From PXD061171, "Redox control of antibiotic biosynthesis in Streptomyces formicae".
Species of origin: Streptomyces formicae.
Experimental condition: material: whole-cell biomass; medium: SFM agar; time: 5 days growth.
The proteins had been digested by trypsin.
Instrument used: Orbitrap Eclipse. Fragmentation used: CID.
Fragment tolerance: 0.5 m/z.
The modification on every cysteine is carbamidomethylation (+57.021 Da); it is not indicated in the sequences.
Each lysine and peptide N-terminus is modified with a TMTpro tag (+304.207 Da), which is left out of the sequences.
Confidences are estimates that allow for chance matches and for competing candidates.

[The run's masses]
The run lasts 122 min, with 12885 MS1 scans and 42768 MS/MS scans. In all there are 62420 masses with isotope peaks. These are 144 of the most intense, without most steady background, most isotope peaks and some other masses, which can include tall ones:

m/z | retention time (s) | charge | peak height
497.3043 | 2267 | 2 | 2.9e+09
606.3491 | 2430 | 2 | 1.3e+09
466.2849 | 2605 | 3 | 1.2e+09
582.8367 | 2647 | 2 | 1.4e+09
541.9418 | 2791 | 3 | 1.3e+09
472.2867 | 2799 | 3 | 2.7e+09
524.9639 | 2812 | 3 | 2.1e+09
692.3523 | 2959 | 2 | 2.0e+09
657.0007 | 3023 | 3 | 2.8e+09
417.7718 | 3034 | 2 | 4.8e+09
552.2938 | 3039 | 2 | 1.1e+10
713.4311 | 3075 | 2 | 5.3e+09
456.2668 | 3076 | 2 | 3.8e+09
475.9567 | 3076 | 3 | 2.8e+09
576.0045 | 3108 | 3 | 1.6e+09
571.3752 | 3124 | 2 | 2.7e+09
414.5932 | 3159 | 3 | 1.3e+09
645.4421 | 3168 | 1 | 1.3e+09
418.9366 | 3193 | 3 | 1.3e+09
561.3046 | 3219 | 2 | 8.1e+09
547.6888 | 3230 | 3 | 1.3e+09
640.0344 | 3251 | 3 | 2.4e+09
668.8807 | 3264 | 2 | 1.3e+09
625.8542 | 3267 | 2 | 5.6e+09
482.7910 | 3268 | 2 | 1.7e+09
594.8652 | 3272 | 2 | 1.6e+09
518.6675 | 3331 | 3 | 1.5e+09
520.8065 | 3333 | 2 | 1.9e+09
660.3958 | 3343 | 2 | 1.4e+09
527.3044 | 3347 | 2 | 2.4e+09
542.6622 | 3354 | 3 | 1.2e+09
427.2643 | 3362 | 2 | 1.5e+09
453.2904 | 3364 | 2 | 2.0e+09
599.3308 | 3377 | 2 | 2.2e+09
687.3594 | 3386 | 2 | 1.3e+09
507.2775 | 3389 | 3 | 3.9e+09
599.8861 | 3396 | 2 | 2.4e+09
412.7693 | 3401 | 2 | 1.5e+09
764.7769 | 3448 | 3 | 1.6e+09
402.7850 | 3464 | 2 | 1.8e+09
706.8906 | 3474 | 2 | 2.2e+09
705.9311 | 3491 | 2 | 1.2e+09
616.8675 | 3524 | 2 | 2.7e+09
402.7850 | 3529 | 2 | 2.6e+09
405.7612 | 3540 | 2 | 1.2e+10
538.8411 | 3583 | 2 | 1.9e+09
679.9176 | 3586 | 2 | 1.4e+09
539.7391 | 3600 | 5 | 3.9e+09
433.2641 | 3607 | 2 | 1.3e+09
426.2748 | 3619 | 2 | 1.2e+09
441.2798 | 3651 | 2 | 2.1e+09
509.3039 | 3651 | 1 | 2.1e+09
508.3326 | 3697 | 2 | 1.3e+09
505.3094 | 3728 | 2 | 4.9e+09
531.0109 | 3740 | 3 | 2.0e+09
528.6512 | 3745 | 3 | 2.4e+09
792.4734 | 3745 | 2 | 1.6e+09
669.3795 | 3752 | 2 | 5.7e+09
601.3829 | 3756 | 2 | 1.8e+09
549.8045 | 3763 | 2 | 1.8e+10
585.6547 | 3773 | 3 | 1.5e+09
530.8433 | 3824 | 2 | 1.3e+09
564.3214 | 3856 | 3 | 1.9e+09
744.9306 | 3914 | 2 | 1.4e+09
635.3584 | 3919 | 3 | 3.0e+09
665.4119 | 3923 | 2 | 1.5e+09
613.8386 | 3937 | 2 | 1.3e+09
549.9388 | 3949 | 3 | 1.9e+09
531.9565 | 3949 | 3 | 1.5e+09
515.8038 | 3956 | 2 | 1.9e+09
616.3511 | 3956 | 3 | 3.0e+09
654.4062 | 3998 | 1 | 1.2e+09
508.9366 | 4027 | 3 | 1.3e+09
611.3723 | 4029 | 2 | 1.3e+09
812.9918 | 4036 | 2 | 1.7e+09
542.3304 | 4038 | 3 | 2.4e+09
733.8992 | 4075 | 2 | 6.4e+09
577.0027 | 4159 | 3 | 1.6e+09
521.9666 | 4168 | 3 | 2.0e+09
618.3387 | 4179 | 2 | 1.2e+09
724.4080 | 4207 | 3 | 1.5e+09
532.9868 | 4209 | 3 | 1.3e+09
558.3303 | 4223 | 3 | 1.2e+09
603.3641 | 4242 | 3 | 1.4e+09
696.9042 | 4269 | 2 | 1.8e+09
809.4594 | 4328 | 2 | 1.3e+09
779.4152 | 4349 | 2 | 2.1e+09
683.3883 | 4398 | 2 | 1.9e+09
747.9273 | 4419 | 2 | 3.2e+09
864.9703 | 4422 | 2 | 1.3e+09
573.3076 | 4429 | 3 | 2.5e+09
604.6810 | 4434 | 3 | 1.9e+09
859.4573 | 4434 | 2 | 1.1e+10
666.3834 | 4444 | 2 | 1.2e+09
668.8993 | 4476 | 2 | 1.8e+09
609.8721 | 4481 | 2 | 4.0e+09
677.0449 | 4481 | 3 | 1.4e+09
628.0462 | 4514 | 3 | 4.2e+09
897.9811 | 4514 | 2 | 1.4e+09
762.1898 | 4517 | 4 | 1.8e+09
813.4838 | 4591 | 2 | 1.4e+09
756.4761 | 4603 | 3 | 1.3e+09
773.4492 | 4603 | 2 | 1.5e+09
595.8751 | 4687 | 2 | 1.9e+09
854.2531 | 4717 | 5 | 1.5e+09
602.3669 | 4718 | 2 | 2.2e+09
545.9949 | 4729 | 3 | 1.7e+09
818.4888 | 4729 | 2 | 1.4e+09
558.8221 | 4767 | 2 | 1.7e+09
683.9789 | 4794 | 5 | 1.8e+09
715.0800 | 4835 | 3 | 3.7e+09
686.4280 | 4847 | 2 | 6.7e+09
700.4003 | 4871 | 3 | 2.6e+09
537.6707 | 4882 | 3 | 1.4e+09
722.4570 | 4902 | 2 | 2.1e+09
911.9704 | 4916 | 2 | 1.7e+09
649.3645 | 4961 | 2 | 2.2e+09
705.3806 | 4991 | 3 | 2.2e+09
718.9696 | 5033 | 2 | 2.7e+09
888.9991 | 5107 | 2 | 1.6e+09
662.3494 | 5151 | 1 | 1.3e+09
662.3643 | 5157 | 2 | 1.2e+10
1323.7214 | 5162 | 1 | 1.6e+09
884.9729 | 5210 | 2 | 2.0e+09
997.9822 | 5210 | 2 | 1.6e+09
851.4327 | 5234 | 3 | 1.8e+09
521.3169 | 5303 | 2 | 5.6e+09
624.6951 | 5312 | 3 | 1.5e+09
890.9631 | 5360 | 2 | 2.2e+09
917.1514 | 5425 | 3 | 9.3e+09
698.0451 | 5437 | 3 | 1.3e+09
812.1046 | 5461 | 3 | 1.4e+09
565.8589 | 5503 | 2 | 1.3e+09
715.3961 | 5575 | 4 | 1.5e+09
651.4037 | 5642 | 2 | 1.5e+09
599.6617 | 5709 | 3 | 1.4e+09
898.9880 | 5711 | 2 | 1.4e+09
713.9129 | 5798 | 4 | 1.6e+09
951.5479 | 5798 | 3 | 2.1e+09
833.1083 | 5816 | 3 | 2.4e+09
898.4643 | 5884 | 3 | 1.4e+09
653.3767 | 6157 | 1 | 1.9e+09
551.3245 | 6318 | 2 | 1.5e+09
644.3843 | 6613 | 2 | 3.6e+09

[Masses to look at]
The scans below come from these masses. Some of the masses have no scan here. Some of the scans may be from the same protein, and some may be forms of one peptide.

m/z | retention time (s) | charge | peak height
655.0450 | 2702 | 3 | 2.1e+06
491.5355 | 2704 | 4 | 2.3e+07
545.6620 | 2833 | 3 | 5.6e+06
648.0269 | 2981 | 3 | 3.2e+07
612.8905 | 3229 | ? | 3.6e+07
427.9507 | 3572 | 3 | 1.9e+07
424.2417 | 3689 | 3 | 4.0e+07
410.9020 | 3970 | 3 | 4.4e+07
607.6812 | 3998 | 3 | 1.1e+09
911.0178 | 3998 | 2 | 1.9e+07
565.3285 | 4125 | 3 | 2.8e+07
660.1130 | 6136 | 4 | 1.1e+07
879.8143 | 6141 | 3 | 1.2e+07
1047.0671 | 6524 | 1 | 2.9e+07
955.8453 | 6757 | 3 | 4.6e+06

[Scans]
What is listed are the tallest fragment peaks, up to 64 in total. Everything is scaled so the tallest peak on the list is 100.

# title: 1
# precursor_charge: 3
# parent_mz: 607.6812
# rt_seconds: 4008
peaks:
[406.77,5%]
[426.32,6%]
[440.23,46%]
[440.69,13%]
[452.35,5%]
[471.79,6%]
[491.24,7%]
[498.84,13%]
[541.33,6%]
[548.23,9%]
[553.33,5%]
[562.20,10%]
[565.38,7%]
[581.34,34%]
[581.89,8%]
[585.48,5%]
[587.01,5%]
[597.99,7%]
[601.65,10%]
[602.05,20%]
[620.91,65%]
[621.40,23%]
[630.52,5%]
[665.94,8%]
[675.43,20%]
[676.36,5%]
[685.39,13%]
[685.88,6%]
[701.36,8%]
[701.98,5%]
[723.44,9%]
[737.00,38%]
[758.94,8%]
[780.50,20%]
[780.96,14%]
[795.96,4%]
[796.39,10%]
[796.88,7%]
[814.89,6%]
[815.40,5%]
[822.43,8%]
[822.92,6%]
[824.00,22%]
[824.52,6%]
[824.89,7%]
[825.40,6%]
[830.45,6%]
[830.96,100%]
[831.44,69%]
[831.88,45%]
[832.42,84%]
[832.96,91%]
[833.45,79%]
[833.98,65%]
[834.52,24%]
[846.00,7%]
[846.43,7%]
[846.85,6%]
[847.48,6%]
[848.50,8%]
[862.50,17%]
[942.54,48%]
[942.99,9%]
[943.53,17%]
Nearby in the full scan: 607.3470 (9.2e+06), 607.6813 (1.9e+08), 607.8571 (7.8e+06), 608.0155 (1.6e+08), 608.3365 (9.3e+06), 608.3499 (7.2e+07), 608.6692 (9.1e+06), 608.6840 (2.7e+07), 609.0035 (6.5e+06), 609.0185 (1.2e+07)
What each peak is:
491.24  y5
562.20  y6
675.43  y7
942.54  y10
471.79  y10(2+)
585.48  y12(2+)
620.91  y13(2+)
685.39  y14(2+)
452.35  b1
581.34  b2
723.44  b4
440.23  b5(2+)
630.52  b9(2+)
665.94  b10(2+)
737.00  b12(2+)
780.50  b13(2+)
824.00  b14(2+)
862.50  b5-17
553.33  a2
602.05  prec-18(3+)
676.36  y7+i
Sequence: FEAARPGILAAASSR
ID confidence: very strong
Close rivals: none
Source protein: non-specific serine/threonine protein kinase (KY5_2389c, A0A291Q7F2)

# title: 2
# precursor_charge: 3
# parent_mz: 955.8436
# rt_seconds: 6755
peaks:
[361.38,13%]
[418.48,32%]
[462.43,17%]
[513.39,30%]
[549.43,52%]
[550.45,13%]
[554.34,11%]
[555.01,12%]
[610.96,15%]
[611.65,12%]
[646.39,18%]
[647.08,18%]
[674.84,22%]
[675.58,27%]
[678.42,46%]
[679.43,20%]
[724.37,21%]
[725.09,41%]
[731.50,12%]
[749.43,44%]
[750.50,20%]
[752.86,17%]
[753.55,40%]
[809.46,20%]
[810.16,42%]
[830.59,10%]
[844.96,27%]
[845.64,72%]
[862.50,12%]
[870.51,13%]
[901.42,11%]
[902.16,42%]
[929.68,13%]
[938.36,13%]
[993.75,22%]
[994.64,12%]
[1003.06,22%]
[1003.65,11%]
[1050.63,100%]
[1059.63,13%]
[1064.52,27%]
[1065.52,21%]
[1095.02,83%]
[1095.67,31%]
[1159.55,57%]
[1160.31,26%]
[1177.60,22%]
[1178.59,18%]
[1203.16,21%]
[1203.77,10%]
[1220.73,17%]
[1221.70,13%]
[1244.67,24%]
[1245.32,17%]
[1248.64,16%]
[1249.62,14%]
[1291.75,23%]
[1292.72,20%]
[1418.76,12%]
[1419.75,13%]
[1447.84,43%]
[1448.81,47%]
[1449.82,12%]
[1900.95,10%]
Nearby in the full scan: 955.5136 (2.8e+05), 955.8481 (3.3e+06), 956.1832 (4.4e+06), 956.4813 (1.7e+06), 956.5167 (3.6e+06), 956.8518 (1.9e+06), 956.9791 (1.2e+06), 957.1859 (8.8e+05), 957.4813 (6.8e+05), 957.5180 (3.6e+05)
What each peak is:
361.38  y3
462.43  y4
549.43  y5
678.42  y6
749.43  y7
862.50  y8
1064.52  y10
1177.60  y11
1248.64  y12
1418.76  y14
418.48  b1
830.59  b5
1050.63  b7
554.34  b8(2+)
1220.73  b9
610.96  b9(2+)
1291.75  b10
646.39  b10(2+)
1447.84  b12
752.86  b13(2+)
809.46  b14(2+)
844.96  b15(2+)
1095.02  b20(2+)
1159.55  b21(2+)
993.75  b18-18(2+) or b6
550.45  y5+i
679.43  y6+i
750.50  y7+i
1065.52  y10+i
1178.59  y11+i
1221.70  b9+i
1249.62  y12+i
1292.72  b10+i
1448.81  b12+i
Sequence: LPSDLYGGLAGVGLALDSLAESTGER
ID confidence: very strong
Close rivals: none
Source protein: non-specific serine/threonine protein kinase (KY5_2389c, A0A291Q7F2)

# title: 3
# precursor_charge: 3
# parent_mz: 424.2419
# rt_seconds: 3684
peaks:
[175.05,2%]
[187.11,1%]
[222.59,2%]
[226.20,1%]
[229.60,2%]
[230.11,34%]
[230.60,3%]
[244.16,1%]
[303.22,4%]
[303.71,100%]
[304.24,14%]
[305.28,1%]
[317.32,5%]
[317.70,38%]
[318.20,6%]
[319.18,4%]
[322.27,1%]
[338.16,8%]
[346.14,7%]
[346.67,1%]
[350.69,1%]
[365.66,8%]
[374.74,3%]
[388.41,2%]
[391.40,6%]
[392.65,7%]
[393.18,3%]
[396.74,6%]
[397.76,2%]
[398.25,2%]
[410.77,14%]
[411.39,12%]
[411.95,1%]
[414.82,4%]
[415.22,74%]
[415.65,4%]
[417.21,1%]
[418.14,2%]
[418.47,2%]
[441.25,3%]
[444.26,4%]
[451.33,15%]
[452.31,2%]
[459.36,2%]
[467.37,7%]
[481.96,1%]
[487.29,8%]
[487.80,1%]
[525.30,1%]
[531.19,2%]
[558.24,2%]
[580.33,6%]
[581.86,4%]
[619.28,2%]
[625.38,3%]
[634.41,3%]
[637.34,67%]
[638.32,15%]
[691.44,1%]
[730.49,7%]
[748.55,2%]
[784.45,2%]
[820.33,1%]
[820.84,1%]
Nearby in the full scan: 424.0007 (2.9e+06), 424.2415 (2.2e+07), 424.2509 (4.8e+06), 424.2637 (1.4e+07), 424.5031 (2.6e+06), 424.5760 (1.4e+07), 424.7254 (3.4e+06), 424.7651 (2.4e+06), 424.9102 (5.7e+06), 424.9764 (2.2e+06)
What each peak is: no ion series assigned
Sequence: not identified

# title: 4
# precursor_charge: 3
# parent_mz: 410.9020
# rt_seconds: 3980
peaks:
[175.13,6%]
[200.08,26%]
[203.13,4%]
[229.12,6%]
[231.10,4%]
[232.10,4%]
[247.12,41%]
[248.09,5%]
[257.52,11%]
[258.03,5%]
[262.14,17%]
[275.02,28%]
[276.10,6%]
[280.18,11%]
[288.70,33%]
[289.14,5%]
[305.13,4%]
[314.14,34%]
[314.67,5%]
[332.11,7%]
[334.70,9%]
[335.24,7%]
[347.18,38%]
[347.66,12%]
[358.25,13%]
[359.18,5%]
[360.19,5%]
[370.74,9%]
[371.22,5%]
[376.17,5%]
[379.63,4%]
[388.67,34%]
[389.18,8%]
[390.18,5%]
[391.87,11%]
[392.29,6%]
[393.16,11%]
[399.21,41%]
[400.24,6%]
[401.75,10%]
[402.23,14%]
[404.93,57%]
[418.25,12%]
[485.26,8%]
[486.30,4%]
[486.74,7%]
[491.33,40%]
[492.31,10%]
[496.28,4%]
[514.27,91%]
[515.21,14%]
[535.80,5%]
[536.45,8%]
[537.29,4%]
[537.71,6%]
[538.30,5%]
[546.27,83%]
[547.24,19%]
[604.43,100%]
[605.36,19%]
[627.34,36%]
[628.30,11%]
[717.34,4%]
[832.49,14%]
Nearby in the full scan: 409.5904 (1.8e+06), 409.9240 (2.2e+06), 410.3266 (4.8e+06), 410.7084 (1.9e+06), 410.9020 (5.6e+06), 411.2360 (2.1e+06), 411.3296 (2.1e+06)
What each peak is:
175.13  y1
262.14  y2
399.21  y3
200.08  y3(2+)
514.27  y4
257.52  y4(2+)
627.34  y5
314.14  y5(2+)
370.74  y6(2+)
491.33  b1
604.43  b2
832.49  b4
485.26  b5(2+)
496.28  y4-18
404.93  prec-18(3+)
400.24  y3+i
492.31  b1+i
515.21  y4+i
605.36  b2+i
628.30  y5+i
Sequence: WLLDHSR
ID confidence: very strong
Close rivals: none
Source protein: non-specific serine/threonine protein kinase (KY5_2389c, A0A291Q7F2)

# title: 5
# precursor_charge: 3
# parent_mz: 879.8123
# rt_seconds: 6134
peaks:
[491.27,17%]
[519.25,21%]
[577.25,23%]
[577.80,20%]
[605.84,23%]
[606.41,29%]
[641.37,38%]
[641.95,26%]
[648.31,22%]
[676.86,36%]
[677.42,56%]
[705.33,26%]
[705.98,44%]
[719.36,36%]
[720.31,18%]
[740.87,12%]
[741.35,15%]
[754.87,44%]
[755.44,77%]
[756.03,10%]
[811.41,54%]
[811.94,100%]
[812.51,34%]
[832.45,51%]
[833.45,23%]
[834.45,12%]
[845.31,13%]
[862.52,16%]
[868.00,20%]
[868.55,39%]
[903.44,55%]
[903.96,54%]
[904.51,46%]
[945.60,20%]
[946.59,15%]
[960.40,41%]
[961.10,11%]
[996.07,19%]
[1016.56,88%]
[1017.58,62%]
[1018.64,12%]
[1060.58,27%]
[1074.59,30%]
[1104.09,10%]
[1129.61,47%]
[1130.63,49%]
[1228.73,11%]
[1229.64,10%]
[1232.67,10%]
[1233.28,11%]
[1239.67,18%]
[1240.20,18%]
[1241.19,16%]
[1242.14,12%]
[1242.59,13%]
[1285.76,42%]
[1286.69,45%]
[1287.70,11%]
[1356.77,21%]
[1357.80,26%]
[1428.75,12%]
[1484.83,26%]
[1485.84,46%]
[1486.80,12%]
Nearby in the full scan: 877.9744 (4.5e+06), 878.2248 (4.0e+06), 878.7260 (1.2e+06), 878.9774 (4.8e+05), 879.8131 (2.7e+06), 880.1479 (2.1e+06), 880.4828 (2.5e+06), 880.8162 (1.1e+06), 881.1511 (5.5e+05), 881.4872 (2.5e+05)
What each peak is:
519.25  y5
648.31  y6
719.36  y7
903.44  y9
1129.61  y11
1228.73  y12
1285.76  y13
1356.77  y14
1484.83  y16
491.27  b2
945.60  b8
577.80  b10(2+)
605.84  b11(2+)
641.37  b12(2+)
676.86  b13(2+)
868.00  b17(2+)
960.40  b19(2+)
996.07  b20(2+)
1060.58  b21(2+)
1104.09  b22(2+)
705.33  b14(2+) or y15-18(2+)
754.87  b15(2+) or y25(3+)
811.41  y17(2+) or b16(2+)
832.45  y8 or b7
903.96  y19(2+) or b18(2+)
1016.56  y10 or b9
720.31  y7+i
1229.64  y12+i
Sequence: ADGGGLGLAHGAAGVLLALAESGAER
ID confidence: very strong
Close rivals: none
Source protein: non-specific serine/threonine protein kinase (KY5_2389c, A0A291Q7F2)

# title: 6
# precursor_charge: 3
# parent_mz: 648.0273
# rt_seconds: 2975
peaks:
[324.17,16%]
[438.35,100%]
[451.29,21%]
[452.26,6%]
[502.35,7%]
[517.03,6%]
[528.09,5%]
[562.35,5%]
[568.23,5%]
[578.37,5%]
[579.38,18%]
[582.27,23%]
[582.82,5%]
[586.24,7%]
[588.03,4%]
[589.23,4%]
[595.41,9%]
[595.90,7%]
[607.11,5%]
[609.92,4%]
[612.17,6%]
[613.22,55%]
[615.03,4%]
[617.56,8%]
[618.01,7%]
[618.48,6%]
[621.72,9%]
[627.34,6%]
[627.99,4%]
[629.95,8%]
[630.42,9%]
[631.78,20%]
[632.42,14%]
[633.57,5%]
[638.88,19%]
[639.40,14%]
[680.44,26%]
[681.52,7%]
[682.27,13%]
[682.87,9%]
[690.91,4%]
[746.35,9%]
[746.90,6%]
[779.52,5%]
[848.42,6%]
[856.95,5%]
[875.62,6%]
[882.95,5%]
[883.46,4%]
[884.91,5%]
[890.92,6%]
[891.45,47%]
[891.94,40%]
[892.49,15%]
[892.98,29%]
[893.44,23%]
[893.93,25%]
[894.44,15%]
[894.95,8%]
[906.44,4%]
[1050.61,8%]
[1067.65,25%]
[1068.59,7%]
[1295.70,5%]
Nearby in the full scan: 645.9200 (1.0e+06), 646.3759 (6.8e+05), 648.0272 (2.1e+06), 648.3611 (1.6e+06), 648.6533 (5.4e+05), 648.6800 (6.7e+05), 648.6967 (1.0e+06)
What each peak is:
451.29  y1
579.38  y2
680.44  y3
779.52  y4
1067.65  y6
1295.70  y8
324.17  b3(2+)
875.62  b5
438.35  b5(2+)
502.35  b6(2+)
582.27  b7(2+)
631.78  b8(2+)
682.27  b9(2+)
746.35  b10(2+)
562.35  y2-17
1050.61  y6-17
639.40  y8-18(2+)
630.42  b3-17
452.26  y1+i
681.52  y3+i
1068.59  y6+i
Sequence: RADLDQCVTQK
ID confidence: very strong
Close rivals: none
Source protein: non-specific serine/threonine protein kinase (KY5_2389c, A0A291Q7F2)

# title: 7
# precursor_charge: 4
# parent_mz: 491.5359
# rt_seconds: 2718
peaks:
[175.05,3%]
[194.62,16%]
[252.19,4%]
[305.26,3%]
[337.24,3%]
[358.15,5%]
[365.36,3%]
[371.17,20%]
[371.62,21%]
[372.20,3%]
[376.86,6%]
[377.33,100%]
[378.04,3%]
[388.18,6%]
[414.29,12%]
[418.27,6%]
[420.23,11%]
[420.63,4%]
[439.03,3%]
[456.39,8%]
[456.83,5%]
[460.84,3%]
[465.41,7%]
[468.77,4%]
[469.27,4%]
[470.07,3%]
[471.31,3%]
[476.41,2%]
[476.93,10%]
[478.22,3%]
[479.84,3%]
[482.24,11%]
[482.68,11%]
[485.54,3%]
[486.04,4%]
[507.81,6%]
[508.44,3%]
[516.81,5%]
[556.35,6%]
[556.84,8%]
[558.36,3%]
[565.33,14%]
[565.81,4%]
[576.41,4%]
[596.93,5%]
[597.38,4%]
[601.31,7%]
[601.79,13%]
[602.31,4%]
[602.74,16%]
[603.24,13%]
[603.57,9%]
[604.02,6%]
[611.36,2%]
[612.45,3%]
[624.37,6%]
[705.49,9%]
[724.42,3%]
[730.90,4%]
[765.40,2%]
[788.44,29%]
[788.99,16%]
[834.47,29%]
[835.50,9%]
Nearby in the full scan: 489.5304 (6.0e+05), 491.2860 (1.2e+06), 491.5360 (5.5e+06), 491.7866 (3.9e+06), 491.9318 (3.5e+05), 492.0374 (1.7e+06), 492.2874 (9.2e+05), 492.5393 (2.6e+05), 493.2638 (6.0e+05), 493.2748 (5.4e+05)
What each peak is:
175.05  y1
388.18  y3
194.62  y3(2+)
516.81  y6(2+)
565.33  y7(2+)
377.33  y7(3+)
418.27  b1
576.41  b3
705.49  b4
834.47  b5
788.44  b9(2+)
371.17  y3-17
471.31  b2-18
558.36  b3-18
835.50  b5+i
Sequence: LASEEPPKN[Deamidated]GRR
ID confidence: very strong
Close rivals: none
Source protein: non-specific serine/threonine protein kinase (KY5_2389c, A0A291Q7F2)

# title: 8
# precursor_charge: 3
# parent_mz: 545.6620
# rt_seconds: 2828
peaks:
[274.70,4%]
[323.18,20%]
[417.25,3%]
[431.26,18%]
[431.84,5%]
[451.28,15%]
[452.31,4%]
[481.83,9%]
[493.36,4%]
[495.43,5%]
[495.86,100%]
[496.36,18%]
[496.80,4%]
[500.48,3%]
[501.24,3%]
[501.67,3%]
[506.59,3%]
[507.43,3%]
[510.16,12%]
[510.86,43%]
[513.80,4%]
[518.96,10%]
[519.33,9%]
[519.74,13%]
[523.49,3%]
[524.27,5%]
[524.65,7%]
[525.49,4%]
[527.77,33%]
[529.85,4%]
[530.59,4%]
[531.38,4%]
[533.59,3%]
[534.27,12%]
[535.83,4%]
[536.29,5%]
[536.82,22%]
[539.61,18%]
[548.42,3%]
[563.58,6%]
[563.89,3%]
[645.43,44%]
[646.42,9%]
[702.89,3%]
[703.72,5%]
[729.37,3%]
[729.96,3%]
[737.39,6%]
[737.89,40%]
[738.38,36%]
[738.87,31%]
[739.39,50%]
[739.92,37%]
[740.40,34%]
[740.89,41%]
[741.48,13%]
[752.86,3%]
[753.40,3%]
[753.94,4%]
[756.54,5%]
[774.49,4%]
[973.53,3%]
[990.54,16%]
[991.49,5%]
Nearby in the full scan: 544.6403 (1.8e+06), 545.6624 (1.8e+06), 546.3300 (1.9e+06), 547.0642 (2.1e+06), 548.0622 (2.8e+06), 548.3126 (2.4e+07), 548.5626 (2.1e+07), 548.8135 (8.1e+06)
What each peak is:
451.28  y1
548.42  y2
274.70  y2(2+)
774.49  y4
431.26  b5(2+)
323.18  b3(2+) or y3(2+)
495.86  y6(2+) or b6(2+)
645.43  y3 or b3
990.54  y6 or b6
539.61  prec-18(3+)
Sequence: RLASEEPPK
ID confidence: very strong
Close rivals: none
Source protein: non-specific serine/threonine protein kinase (KY5_2389c, A0A291Q7F2)

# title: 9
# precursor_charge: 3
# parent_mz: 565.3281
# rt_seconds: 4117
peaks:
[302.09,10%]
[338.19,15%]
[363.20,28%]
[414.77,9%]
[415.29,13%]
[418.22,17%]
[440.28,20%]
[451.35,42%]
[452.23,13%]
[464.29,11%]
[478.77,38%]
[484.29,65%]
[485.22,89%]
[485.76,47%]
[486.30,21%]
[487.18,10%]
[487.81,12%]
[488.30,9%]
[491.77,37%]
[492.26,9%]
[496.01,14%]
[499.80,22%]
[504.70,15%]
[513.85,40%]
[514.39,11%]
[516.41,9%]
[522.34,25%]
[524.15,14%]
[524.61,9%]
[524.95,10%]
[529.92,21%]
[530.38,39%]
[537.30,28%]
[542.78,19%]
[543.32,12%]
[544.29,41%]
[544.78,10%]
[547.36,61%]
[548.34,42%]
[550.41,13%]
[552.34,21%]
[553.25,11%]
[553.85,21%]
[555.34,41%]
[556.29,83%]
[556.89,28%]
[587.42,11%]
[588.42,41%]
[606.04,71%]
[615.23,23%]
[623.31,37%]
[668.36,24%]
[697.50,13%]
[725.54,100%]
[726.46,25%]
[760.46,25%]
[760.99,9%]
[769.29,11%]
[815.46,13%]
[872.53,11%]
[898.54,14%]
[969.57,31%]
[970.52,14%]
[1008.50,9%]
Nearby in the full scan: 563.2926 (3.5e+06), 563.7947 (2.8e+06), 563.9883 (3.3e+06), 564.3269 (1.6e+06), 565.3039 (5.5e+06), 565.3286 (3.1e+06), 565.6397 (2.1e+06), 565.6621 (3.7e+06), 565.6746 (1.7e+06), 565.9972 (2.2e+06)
What each peak is:
484.29  y4
555.34  y5
668.36  y6
815.46  y7
872.53  y8
969.57  y9
485.22  y9(2+)
553.85  y10(2+)
588.42  b3
725.54  b4
440.28  b6(2+)
513.85  b7(2+)
606.04  b9(2+)
760.46  b12(2+)
537.30  y5-18
697.50  a4
726.46  b4+i
970.52  y9+i
Sequence: IVAHPGFLAPPDR
ID confidence: very strong
Close rivals: none
Source protein: non-specific serine/threonine protein kinase (KY5_2389c, A0A291Q7F2)

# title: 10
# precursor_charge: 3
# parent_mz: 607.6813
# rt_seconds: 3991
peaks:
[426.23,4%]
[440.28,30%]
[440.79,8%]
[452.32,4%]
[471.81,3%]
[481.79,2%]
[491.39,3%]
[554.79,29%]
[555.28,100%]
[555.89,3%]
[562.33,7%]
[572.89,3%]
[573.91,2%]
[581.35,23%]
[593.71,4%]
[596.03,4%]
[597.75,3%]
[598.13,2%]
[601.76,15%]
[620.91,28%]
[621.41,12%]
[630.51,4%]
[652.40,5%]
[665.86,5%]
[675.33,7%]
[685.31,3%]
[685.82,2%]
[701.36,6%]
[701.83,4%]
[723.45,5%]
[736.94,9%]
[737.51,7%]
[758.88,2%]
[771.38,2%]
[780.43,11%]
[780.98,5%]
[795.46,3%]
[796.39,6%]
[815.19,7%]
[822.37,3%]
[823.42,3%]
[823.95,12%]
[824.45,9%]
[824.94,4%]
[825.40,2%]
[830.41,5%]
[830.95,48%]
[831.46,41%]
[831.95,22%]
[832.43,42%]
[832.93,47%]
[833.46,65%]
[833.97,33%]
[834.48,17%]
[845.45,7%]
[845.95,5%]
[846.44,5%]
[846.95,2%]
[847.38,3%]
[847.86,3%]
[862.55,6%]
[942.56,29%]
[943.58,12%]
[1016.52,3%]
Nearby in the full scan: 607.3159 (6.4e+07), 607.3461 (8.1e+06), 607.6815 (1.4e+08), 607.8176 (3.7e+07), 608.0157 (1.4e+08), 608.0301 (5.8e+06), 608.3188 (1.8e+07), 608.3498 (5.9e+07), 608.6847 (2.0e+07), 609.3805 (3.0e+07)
The same precursor as scan 1 and at about the same time. Recurring here: that scan's b13(2+), b14(2+), y5, y6, y7, y10, y10(2+) and y13(2+).
What each peak is:
491.39  y5
562.33  y6
675.33  y7
845.45  y9
942.56  y10
471.81  y10(2+)
620.91  y13(2+)
452.32  b1
581.35  b2
652.40  b3
723.45  b4
440.28  b5(2+)
736.94  b12(2+)
780.43  b13(2+)
823.95  b14(2+)
601.76  prec-18(3+)
943.58  y10+i
Sequence: FEAARPGILAAASSR
ID confidence: very strong
Close rivals: none
Source protein: non-specific serine/threonine protein kinase (KY5_2389c, A0A291Q7F2)

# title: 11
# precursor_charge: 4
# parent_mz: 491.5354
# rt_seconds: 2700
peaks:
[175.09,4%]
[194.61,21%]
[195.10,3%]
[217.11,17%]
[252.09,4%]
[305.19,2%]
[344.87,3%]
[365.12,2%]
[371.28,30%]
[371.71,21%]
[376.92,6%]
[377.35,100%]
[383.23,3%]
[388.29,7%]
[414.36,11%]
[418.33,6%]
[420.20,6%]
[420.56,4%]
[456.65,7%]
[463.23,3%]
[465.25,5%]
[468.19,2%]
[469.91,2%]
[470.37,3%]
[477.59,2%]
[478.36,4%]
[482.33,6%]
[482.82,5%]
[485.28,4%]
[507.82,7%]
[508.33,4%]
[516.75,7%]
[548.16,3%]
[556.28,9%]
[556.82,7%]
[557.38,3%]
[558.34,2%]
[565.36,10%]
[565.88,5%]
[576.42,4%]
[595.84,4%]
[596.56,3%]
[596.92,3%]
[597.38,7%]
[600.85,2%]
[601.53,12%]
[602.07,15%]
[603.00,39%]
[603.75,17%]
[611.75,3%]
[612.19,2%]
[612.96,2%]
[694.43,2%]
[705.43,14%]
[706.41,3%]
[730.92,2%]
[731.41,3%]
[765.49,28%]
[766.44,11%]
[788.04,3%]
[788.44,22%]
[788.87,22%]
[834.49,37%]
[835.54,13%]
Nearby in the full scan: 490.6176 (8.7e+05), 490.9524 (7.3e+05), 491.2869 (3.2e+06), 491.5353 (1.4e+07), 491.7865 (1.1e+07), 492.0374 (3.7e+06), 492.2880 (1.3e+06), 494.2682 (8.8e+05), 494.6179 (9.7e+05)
The same precursor as scan 7 and at about the same time. Recurring here: scan 7's b4, b5, b9(2+), y1, y3, y3(2+), y7(2+) and y7(3+).
What each peak is:
175.09  y1
388.29  y3
194.61  y3(2+)
565.36  y7(2+)
377.35  y7(3+)
418.33  b1
576.42  b3
705.43  b4
834.49  b5
788.44  b9(2+)
371.28  y3-17
706.41  b4+i
835.54  b5+i
Sequence: LASEEPPKN[Deamidated]GRR
ID confidence: very strong
Close rivals: none
Source protein: non-specific serine/threonine protein kinase (KY5_2389c, A0A291Q7F2)

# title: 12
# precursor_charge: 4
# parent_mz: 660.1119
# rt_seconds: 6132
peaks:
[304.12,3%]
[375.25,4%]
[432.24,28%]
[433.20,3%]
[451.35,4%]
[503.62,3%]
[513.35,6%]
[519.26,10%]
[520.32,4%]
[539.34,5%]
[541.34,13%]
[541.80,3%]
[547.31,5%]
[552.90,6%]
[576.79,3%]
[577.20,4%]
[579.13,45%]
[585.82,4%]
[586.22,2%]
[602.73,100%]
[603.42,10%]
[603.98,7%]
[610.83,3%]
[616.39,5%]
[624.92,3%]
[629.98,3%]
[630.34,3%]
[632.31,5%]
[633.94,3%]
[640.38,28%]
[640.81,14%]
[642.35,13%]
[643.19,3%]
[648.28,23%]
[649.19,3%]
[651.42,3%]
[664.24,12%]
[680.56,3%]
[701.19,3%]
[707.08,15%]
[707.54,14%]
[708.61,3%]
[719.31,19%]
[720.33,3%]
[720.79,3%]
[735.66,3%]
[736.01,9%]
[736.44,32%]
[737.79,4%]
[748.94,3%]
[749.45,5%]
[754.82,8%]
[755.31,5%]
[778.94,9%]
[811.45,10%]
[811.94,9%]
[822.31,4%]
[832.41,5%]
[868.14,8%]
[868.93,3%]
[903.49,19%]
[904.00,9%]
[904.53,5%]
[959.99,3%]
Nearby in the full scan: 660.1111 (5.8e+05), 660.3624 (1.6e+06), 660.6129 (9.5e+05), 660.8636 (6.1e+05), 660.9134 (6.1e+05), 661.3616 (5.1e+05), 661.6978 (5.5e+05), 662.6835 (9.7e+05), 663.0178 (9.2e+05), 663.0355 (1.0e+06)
Same neutral mass as scan 5, in a different charge state and at about the same time. Shared peaks include that scan's b17(2+), y5, y6 and y7.
What each peak is:
304.12  y2
375.25  y3
432.24  y4
519.26  y5
648.28  y6
719.31  y7
541.34  y17(3+)
602.73  y19(3+)
868.14  b17(2+)
811.45  y17(2+) or b16(2+)
433.20  y4+i
649.19  y6+i
720.33  y7+i
Sequence: ADGGGLGLAHGAAGVLLALAESGAER
ID confidence: very strong
Close rivals: none
Source protein: non-specific serine/threonine protein kinase (KY5_2389c, A0A291Q7F2)

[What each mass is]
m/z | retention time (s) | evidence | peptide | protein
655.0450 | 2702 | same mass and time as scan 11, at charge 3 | LASEEPPKN[Deamidated]GRR | non-specific serine/threonine protein kinase (A0A291Q7F2)
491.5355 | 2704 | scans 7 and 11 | LASEEPPKN[Deamidated]GRR | non-specific serine/threonine protein kinase (A0A291Q7F2)
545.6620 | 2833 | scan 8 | RLASEEPPK | non-specific serine/threonine protein kinase (A0A291Q7F2)
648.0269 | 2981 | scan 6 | RADLDQCVTQK | non-specific serine/threonine protein kinase (A0A291Q7F2)
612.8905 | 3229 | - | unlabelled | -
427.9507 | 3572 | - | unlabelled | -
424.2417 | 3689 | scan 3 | unlabelled | -
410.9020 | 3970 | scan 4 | WLLDHSR | non-specific serine/threonine protein kinase (A0A291Q7F2)
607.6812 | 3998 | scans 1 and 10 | FEAARPGILAAASSR | non-specific serine/threonine protein kinase (A0A291Q7F2)
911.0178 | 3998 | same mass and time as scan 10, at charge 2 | FEAARPGILAAASSR | non-specific serine/threonine protein kinase (A0A291Q7F2)
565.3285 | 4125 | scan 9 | IVAHPGFLAPPDR | non-specific serine/threonine protein kinase (A0A291Q7F2)
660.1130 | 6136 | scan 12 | ADGGGLGLAHGAAGVLLALAESGAER | non-specific serine/threonine protein kinase (A0A291Q7F2)
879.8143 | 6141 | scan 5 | ADGGGLGLAHGAAGVLLALAESGAER | non-specific serine/threonine protein kinase (A0A291Q7F2)
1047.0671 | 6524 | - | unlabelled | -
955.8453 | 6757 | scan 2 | LPSDLYGGLAGVGLALDSLAESTGER | non-specific serine/threonine protein kinase (A0A291Q7F2)

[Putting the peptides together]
- Scans 1, 2, 4, 5, 6, 7, 8, 9, 10, 11 and 12: 8 peptides of non-specific serine/threonine protein kinase (KY5_2389c, A0A291Q7F2). These scans cover residues 408-420, 570-595, 602-608, 653-678, 694-706, 742-752 and 792-806 of its 910 residues.